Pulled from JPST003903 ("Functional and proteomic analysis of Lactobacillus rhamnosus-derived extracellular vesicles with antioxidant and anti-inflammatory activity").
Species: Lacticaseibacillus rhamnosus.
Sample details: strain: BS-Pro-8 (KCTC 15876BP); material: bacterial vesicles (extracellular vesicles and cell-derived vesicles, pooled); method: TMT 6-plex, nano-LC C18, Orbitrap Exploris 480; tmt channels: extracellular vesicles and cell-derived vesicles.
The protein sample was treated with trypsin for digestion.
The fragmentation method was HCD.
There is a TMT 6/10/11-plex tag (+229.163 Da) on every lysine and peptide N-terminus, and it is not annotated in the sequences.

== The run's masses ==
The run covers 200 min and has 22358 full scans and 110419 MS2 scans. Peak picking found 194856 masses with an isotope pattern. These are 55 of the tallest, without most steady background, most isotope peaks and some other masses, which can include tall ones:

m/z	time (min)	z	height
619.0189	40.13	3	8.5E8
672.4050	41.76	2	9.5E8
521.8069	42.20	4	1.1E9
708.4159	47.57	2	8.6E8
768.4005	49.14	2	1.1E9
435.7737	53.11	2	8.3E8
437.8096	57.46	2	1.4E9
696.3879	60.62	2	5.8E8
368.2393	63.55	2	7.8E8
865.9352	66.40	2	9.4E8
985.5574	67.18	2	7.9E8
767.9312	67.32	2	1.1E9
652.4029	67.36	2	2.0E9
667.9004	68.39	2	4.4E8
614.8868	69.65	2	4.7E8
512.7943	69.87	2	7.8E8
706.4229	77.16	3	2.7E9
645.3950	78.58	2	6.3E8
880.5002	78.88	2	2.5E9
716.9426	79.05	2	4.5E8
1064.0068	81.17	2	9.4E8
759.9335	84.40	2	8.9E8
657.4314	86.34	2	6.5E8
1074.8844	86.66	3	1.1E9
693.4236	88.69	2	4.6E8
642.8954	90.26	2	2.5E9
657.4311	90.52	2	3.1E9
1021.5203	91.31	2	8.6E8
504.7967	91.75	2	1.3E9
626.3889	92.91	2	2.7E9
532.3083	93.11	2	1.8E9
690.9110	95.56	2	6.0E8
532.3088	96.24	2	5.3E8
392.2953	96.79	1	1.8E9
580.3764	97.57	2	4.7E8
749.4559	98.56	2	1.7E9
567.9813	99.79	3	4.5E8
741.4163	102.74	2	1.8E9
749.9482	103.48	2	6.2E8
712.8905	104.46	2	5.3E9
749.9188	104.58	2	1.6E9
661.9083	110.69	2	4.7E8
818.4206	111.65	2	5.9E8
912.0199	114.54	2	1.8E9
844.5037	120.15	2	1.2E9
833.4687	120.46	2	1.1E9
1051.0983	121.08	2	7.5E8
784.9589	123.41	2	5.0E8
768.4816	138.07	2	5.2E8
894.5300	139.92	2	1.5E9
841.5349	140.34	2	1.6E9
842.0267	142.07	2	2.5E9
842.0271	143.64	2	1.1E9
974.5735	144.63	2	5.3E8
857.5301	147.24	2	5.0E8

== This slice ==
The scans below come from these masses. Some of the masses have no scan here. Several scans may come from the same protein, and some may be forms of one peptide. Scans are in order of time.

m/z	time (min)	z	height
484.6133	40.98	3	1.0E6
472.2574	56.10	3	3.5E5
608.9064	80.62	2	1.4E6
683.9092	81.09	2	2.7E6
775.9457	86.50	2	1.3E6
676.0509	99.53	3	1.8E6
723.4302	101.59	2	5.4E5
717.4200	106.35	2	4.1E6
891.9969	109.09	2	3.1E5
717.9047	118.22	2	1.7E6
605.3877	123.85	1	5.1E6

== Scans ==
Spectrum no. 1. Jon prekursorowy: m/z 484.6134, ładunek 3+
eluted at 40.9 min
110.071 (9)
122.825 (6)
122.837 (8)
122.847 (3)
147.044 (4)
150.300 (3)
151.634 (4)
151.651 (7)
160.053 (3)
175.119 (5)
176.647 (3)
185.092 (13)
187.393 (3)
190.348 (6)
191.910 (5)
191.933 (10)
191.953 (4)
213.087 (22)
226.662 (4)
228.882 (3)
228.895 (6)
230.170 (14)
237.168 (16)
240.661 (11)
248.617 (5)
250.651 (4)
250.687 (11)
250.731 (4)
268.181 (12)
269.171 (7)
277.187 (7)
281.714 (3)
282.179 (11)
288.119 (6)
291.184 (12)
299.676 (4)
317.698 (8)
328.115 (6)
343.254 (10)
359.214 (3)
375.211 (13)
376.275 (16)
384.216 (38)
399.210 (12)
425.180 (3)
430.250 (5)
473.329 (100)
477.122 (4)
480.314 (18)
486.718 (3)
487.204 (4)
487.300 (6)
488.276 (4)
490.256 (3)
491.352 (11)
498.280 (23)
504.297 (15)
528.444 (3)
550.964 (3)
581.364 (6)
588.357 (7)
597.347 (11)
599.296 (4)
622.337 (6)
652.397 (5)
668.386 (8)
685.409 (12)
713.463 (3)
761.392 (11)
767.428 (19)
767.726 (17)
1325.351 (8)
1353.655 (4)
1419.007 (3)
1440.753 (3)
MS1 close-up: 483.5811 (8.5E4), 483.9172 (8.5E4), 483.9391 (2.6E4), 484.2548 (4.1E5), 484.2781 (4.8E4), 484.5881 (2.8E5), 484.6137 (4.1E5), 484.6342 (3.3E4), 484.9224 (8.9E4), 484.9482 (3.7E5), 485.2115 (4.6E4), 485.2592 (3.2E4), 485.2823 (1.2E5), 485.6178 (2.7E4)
Peaks accounted for: 473.329 (y2), 384.216 (b5^2), 213.087 (int. DP), 767.428 (b5), 480.314 (b2), 237.168 (y2^2), 376.275 (y1), 230.170 (cleaved tag), 185.092 (int. DP-CO), 375.211 (b5-H2O^2), 291.184 (b3^2), 685.409 (y4), 282.179 (b3-H2O^2), 240.661 (b2^2), 343.254 (b1), 110.071 (immonium H), 668.386 (y4-NH3), 317.698 (b4-H2O^2), 588.357 (y3), 581.364 (b3), 288.119 (int. TAD), 328.115 (int. DPD), 652.397 (b4), 490.256 (b7^2), 425.180 (int. HTAD)
Top candidate: LHTADPDPK
Est. probability: 0.99
Other contenders: -
Protein: Adenosylcobalamin-dependent ribonucleoside-triphosphate reductase (nrdJ, A0AB74IA77)

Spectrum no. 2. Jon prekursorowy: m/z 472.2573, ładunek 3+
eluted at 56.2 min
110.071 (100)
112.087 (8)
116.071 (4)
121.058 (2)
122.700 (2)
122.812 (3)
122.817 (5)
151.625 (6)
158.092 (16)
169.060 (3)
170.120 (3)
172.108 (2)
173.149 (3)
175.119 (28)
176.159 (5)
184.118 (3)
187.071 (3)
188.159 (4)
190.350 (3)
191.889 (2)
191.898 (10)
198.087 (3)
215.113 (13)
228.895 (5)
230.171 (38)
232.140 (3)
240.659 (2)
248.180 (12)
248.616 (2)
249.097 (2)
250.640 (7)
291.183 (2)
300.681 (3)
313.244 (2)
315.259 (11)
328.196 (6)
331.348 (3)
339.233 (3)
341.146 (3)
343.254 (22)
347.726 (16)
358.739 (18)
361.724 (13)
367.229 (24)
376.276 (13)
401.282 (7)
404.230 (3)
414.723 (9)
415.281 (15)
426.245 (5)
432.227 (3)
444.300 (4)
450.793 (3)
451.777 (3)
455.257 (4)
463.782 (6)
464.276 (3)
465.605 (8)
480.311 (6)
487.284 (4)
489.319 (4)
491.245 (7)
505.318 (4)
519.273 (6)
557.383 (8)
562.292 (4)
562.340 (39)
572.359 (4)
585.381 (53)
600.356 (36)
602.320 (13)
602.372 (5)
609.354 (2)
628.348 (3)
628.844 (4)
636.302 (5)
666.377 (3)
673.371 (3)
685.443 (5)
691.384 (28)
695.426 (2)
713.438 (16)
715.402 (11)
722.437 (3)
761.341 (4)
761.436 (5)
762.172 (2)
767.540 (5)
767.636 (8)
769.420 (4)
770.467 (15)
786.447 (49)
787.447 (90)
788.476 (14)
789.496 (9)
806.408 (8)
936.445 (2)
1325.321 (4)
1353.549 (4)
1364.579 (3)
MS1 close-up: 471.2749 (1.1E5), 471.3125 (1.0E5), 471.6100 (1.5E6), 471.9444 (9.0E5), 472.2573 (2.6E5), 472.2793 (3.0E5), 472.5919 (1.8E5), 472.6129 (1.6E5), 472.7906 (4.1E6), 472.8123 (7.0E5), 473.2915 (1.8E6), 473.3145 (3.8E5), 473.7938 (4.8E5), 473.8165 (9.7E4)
Peaks accounted for: 110.071 (immonium H), 230.171 (cleaved tag), 691.384 (y4), 367.229 (b1), 376.276 (y1), 806.408 (y5), 480.311 (b2), 673.371 (y4-H2O), 339.233 (a1), 184.118 (b1^2), 240.659 (b2^2), 609.354 (b3)
Top candidate: HLEDAEDK
Est. probability: 0.85
Other contenders: -
Protein: Bacteriocin immunity protein (HWN39_08420, A0A7Y7QG88)

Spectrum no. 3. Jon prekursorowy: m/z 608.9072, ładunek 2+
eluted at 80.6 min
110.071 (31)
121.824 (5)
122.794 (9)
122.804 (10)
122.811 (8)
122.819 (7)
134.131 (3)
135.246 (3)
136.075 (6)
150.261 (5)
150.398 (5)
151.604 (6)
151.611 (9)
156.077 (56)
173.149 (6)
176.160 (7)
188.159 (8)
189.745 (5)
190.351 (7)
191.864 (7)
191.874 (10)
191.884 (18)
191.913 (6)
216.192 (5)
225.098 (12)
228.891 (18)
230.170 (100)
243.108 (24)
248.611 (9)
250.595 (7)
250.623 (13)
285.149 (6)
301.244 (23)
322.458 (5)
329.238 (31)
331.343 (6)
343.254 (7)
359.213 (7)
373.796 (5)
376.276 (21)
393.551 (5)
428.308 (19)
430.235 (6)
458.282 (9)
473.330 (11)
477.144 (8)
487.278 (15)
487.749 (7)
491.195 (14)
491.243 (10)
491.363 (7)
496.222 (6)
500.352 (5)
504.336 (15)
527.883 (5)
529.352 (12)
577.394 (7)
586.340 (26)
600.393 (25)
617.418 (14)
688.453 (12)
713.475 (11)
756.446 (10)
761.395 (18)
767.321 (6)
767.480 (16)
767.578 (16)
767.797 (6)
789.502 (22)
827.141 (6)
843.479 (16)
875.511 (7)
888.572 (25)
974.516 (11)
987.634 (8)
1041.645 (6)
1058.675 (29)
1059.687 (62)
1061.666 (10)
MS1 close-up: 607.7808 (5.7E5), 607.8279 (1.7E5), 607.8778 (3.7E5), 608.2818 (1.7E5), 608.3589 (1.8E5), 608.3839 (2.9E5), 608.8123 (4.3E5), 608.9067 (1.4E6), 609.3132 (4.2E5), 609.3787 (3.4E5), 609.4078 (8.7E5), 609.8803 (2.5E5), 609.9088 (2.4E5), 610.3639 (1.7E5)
Peaks accounted for: 230.170 (cleaved tag), 329.238 (b1), 888.572 (y6), 600.393 (b4), 301.244 (a1), 789.502 (y5), 376.276 (y1), 428.308 (b2), 504.336 (y2), 617.418 (y3), 529.352 (b3), 688.453 (y4), 713.475 (b5)
Top candidate: VVTALQK
Est. probability: 0.99
Other contenders: -
Protein: Adenosylcobalamin-dependent ribonucleoside-triphosphate reductase (nrdJ, A0AB74IA77)

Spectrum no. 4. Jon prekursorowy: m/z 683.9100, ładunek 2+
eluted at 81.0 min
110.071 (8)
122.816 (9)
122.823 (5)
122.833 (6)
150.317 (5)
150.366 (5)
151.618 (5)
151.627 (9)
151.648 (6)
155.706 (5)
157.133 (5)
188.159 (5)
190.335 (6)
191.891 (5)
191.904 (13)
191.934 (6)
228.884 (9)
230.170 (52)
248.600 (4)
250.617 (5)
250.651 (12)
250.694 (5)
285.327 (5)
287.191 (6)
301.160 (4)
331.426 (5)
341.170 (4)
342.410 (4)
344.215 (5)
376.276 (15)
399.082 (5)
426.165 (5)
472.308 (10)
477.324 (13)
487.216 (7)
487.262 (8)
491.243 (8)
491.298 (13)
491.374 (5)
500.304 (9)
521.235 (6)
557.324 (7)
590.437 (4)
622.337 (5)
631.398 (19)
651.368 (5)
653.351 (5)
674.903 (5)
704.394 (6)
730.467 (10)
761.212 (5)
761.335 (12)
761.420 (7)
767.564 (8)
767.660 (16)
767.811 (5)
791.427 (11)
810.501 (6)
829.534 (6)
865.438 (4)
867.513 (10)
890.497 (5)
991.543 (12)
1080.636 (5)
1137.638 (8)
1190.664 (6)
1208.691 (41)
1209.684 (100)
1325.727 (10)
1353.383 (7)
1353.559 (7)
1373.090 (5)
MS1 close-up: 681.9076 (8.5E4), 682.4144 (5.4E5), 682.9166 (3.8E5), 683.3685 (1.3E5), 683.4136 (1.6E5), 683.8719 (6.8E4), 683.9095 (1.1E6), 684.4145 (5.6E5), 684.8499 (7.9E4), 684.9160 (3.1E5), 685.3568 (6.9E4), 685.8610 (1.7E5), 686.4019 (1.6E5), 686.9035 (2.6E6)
Peaks accounted for: 230.170 (cleaved tag), 376.276 (y1), 477.324 (y2), 991.543 (b9), 791.427 (b7), 867.513 (y6), 472.308 (a4), 500.304 (b4), 557.324 (b5), 287.191 (b1), 704.394 (b6), 810.501 (y5), 890.497 (b8), 674.903 (prec-H2O^2), 1080.636 (y9), 344.215 (b2)
Top candidate: GGGVGFSVTK
Est. probability: 0.99
Other contenders: -
Protein: Adenosylcobalamin-dependent ribonucleoside-triphosphate reductase (nrdJ, A0AB74IA77)

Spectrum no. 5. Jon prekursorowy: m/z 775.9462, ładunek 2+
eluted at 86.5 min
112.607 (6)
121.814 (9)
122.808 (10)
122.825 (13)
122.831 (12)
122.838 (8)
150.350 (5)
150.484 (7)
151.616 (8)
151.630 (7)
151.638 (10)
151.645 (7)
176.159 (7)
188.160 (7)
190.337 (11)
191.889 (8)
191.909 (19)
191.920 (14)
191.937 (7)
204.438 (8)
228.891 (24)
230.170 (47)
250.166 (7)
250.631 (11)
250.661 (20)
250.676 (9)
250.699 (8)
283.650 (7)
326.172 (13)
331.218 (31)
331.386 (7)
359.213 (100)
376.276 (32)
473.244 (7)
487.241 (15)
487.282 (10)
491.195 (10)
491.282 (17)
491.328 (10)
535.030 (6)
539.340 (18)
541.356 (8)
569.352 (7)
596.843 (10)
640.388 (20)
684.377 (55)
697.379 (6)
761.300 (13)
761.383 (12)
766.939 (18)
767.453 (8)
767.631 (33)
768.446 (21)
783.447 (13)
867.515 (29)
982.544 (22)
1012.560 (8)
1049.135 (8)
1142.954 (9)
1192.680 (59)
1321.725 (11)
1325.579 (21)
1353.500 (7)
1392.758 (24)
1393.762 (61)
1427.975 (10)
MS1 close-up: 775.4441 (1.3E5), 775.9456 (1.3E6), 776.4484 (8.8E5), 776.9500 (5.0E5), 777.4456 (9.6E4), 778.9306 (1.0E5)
Peaks accounted for: 359.213 (b1), 1192.680 (y8), 684.377 (b4), 230.170 (cleaved tag), 376.276 (y1), 331.218 (a1), 867.515 (y5), 982.544 (y6), 768.446 (y4), 640.388 (y3), 766.939 (prec-H2O^2), 539.340 (y2), 783.447 (b5), 326.172 (int. PID), 596.843 (y8^2), 1012.560 (b7), 541.356 (a3), 569.352 (b3)
Top candidate: EPIDVQTYK
Est. probability: 0.99
Other contenders: -
Protein: Adenosylcobalamin-dependent ribonucleoside-triphosphate reductase (nrdJ, A0AB74IA77)

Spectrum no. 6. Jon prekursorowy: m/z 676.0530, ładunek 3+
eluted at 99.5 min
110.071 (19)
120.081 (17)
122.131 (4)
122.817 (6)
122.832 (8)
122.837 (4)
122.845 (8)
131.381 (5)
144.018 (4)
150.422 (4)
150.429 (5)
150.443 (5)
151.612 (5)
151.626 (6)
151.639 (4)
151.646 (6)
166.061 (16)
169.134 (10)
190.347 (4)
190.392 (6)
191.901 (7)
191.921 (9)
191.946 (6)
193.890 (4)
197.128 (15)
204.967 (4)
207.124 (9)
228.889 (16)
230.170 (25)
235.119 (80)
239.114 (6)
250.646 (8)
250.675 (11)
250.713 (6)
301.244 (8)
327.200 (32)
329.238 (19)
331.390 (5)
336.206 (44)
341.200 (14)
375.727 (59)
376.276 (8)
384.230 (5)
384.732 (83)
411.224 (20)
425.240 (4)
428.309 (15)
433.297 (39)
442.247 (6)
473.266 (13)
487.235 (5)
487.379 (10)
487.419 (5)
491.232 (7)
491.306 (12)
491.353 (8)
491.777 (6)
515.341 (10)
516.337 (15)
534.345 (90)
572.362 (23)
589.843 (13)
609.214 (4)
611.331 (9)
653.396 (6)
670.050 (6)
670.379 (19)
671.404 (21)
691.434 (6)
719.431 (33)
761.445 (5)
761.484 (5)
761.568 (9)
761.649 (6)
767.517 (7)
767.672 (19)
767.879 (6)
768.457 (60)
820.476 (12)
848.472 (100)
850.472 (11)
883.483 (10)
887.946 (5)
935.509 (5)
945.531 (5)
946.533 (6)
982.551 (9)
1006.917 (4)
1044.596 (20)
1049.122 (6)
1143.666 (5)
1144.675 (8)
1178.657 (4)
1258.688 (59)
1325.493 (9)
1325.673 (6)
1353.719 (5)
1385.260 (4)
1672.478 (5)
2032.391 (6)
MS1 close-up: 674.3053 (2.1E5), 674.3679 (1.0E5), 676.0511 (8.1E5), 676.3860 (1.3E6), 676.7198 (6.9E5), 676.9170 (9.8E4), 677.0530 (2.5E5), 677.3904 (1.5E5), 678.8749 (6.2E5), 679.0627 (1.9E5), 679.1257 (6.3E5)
Peaks accounted for: 848.472 (b6), 534.345 (y3), 384.732 (y5^2), 235.119 (int. PH), 768.457 (y5), 375.727 (y5-H2O^2), 1258.688 (b10), 336.206 (y4^2), 433.297 (y2), 719.431 (b5), 327.200 (y4-H2O^2), 230.170 (cleaved tag), 572.362 (b4), 671.404 (y4), 411.224 (int. PVVD), 1044.596 (b8), 110.071 (immonium H), 670.379 (prec-NH3^3), 329.238 (b1), 120.081 (immonium F), 197.128 (int. PV), 428.309 (b2), 516.337 (y3-H2O), 589.843 (y9^2), 820.476 (a6), 883.483 (y6), 515.341 (b3), 169.134 (int. PV-CO), 982.551 (y7), 207.124 (int. PH-CO), 376.276 (y1), 301.244 (a1), 670.050 (prec-H2O^3), 691.434 (a5), 491.777 (y7^2), 442.247 (y6^2), 239.114 (int. HT), 653.396 (y4-H2O), 1143.666 (b9), 945.531 (b7), 425.240 (int. EPVV)
Top candidate: VVSGFEPVVDPHTGK
Est. probability: 0.99
Other contenders: -
Protein: Adenosylcobalamin-dependent ribonucleoside-triphosphate reductase (nrdJ, A0AB74IA77)

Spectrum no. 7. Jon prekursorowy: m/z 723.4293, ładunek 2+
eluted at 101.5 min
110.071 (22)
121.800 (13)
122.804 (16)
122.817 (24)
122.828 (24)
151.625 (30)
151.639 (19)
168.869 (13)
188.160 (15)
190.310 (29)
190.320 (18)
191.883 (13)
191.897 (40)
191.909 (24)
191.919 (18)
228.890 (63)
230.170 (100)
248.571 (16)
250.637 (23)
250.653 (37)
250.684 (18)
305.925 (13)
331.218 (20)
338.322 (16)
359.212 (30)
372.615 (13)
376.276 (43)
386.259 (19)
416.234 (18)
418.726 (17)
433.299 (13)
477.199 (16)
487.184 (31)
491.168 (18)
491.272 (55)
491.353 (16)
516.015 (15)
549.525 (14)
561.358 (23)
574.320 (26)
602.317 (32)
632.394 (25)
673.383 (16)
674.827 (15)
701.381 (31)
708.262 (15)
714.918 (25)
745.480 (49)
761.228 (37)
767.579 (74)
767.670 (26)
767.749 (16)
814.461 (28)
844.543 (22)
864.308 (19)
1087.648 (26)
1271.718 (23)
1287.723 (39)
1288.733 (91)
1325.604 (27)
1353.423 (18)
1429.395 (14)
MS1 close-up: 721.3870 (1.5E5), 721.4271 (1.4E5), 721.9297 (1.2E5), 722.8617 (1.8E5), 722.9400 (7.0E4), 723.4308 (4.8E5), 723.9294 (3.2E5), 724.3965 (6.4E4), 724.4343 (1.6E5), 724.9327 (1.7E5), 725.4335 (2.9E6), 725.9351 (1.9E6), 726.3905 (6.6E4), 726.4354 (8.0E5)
Peaks accounted for: 230.170 (cleaved tag), 745.480 (y5), 376.276 (y1), 602.317 (b3), 701.381 (b4), 359.212 (b1), 814.461 (b5), 574.320 (a3), 1087.648 (y8), 632.394 (y4), 714.918 (prec-NH3^2), 561.358 (y3), 844.543 (y6), 331.218 (a1), 416.234 (b2), 673.383 (a4)
Top candidate: EGWVLANAK
Est. probability: 0.99
Other contenders: -
Protein: Adenosylcobalamin-dependent ribonucleoside-triphosphate reductase (nrdJ, A0AB74IA77)

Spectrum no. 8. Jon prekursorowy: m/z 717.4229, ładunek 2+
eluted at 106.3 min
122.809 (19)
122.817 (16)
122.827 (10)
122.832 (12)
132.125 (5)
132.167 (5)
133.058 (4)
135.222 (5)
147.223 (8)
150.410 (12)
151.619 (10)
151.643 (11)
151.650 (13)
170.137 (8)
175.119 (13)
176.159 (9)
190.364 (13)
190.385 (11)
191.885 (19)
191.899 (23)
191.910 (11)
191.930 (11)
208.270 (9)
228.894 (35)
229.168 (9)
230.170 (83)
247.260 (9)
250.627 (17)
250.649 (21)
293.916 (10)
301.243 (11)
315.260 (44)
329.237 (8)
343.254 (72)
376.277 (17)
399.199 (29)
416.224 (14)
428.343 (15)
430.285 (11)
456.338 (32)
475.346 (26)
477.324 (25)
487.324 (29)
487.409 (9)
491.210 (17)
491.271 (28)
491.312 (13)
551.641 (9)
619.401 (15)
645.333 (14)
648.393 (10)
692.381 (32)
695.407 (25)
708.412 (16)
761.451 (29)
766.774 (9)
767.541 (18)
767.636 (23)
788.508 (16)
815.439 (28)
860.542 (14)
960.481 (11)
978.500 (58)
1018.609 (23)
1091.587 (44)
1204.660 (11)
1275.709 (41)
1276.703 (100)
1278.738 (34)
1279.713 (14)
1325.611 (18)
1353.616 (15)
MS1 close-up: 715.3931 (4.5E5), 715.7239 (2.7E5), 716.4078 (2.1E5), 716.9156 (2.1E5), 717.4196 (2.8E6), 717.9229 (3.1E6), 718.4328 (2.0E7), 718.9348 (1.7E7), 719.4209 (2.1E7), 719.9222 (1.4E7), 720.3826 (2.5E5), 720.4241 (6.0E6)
Peaks accounted for: 230.170 (cleaved tag), 343.254 (b1), 978.500 (y10), 1091.587 (y11), 315.260 (a1), 456.338 (b2), 399.199 (y4-NH3), 815.439 (y9), 1018.609 (b8), 708.412 (prec-H2O^2), 619.401 (b3), 428.343 (a2), 645.333 (y7), 416.224 (y4), 860.542 (b6), 175.119 (y1), 960.481 (y10-H2O)
Top candidate: LIYGLAGTPSGR
Est. probability: 0.99
Other contenders: -
Protein: Adenosylcobalamin-dependent ribonucleoside-triphosphate reductase (nrdJ, A0AB74IA77)

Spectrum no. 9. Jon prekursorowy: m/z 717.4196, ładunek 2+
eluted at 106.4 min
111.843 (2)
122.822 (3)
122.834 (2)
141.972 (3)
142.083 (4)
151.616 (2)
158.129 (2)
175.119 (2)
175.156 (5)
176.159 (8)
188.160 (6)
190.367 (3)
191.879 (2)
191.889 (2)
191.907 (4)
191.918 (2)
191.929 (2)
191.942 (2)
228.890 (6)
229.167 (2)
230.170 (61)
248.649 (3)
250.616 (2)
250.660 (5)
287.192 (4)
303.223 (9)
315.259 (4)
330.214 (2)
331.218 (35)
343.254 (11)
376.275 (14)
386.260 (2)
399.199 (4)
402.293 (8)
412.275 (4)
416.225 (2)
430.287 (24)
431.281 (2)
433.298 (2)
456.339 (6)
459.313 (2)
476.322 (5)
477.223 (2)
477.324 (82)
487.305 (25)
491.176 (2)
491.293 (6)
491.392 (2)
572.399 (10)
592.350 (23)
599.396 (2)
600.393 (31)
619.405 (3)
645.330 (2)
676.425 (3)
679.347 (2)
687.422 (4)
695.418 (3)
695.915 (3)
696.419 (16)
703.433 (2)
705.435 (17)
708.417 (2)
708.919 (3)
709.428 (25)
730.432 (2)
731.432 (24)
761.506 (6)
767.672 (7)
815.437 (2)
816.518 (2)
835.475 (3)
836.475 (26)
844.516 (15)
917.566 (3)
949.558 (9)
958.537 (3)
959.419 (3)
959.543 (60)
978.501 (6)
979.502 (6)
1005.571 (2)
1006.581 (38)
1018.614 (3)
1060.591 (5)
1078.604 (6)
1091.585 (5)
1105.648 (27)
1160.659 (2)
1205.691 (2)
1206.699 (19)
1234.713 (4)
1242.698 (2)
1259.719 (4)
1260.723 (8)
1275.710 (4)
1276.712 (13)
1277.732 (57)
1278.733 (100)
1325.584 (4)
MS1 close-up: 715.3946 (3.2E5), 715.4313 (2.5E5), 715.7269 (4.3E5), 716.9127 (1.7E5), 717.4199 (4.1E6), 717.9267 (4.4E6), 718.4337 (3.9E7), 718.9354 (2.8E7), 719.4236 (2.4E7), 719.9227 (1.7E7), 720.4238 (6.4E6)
The same precursor as scan 8 and at about the same time. Recurring here: that scan's b3, b8, y1, y4, y7, y9, y10 and y11.
Peaks accounted for: 230.170 (cleaved tag), 343.254 (b1), 979.502 (y10 M+1), 978.501 (y10), 456.339 (b2), 1091.585 (y11), 315.259 (a1), 1259.719 (b11), 399.199 (y4-NH3), 1018.614 (b8), 676.425 (b4), 917.566 (b7), 619.405 (b3), 815.437 (y9), 416.225 (y4), 645.330 (y7), 175.119 (y1), 708.417 (prec-H2O^2)
Top candidate: LIYGLAGTPSGR
Est. probability: 0.90
Other contenders: -
Protein: Adenosylcobalamin-dependent ribonucleoside-triphosphate reductase (nrdJ, A0AB74IA77)

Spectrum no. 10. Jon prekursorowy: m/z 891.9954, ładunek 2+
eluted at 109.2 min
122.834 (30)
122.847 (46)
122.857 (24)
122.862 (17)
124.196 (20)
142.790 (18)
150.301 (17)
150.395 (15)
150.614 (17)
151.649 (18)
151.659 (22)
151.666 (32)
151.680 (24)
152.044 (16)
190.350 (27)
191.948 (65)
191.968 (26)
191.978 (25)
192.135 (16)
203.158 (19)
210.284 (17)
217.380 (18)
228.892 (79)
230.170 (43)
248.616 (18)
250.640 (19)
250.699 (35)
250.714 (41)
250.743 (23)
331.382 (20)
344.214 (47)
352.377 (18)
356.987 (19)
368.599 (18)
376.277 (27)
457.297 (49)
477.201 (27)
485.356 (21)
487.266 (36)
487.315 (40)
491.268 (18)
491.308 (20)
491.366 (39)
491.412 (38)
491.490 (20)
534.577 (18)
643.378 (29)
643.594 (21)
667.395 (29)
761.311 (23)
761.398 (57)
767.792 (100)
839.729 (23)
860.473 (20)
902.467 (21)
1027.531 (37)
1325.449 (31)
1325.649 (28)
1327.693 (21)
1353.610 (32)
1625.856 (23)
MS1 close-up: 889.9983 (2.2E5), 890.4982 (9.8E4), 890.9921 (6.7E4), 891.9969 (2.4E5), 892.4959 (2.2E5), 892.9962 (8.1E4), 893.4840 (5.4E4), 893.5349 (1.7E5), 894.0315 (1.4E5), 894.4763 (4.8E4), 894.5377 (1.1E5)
Peaks accounted for: 457.297 (b2), 344.214 (b1), 230.170 (cleaved tag), 487.315 (y2-NH3), 1027.531 (y7), 667.395 (y3), 643.378 (b3), 376.277 (y1)
Top candidate: NLWISGTDYQK
Est. probability: 0.70
Other contenders: -
Protein: Adenosylcobalamin-dependent ribonucleoside-triphosphate reductase (nrdJ, A0AB74IA77), if the peptide is right

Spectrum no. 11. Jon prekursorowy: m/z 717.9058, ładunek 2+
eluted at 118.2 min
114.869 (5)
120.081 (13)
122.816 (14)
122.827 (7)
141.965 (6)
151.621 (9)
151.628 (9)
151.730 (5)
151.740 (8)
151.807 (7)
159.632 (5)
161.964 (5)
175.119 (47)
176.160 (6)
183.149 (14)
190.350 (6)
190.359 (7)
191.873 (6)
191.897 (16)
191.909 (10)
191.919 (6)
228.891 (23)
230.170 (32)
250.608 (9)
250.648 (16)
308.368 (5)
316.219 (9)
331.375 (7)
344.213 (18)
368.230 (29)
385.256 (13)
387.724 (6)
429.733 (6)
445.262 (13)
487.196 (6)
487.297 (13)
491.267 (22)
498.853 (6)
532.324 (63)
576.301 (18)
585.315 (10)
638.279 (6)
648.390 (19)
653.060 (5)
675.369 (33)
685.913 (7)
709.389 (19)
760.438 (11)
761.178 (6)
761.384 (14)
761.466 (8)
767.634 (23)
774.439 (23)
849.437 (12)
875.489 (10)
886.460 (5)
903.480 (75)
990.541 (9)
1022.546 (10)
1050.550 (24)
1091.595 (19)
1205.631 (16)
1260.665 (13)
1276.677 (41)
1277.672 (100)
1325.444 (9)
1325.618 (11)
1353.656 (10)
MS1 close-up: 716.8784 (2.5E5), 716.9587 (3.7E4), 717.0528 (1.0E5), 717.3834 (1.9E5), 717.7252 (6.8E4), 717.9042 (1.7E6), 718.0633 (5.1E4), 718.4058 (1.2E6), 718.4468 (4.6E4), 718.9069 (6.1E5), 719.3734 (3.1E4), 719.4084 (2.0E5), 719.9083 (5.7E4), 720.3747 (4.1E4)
Peaks accounted for: 903.480 (b6), 532.324 (y4), 175.119 (y1), 675.369 (b4), 230.170 (cleaved tag), 368.230 (y3-NH3), 1050.550 (b7), 774.439 (b5), 709.389 (prec-NH3^2), 1091.595 (y9), 576.301 (b3), 344.213 (b1), 385.256 (y3), 445.262 (b2), 120.081 (immonium F), 760.438 (y6), 875.489 (a6), 990.541 (y8), 316.219 (a1), 886.460 (b6-NH3)
Top candidate: NTMVVEFPIR
Est. probability: 0.99
Other contenders: -
Protein: Adenosylcobalamin-dependent ribonucleoside-triphosphate reductase (nrdJ, A0AB74IA77)

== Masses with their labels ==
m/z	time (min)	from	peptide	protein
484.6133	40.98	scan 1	LHTADPDPK	nrdJ
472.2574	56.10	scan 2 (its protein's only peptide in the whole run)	HLEDAEDK	Bacteriocin immunity protein (A0A7Y7QG88) (rests on one peptide)
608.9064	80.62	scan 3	VVTALQK	nrdJ
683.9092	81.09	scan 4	GGGVGFSVTK	nrdJ
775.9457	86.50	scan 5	EPIDVQTYK	nrdJ
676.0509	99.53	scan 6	VVSGFEPVVDPHTGK	nrdJ
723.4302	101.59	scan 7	EGWVLANAK	nrdJ
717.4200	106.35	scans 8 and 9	LIYGLAGTPSGR	nrdJ
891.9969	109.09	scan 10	NLWISGTDYQK (uncertain)	nrdJ, if the peptide is right
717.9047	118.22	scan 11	NTMVVEFPIR	nrdJ
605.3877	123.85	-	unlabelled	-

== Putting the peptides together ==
- Scans 1, 3, 4, 5, 6, 7, 8, 9 and 11: 8 peptides of Adenosylcobalamin-dependent ribonucleoside-triphosphate reductase (nrdJ, A0AB74IA77). These scans cover residues 69-84, 92-103, 164-173, 232-240, 496-510, 609-618 and 698-706 of its 748 residues. Scan 10 may belong here too.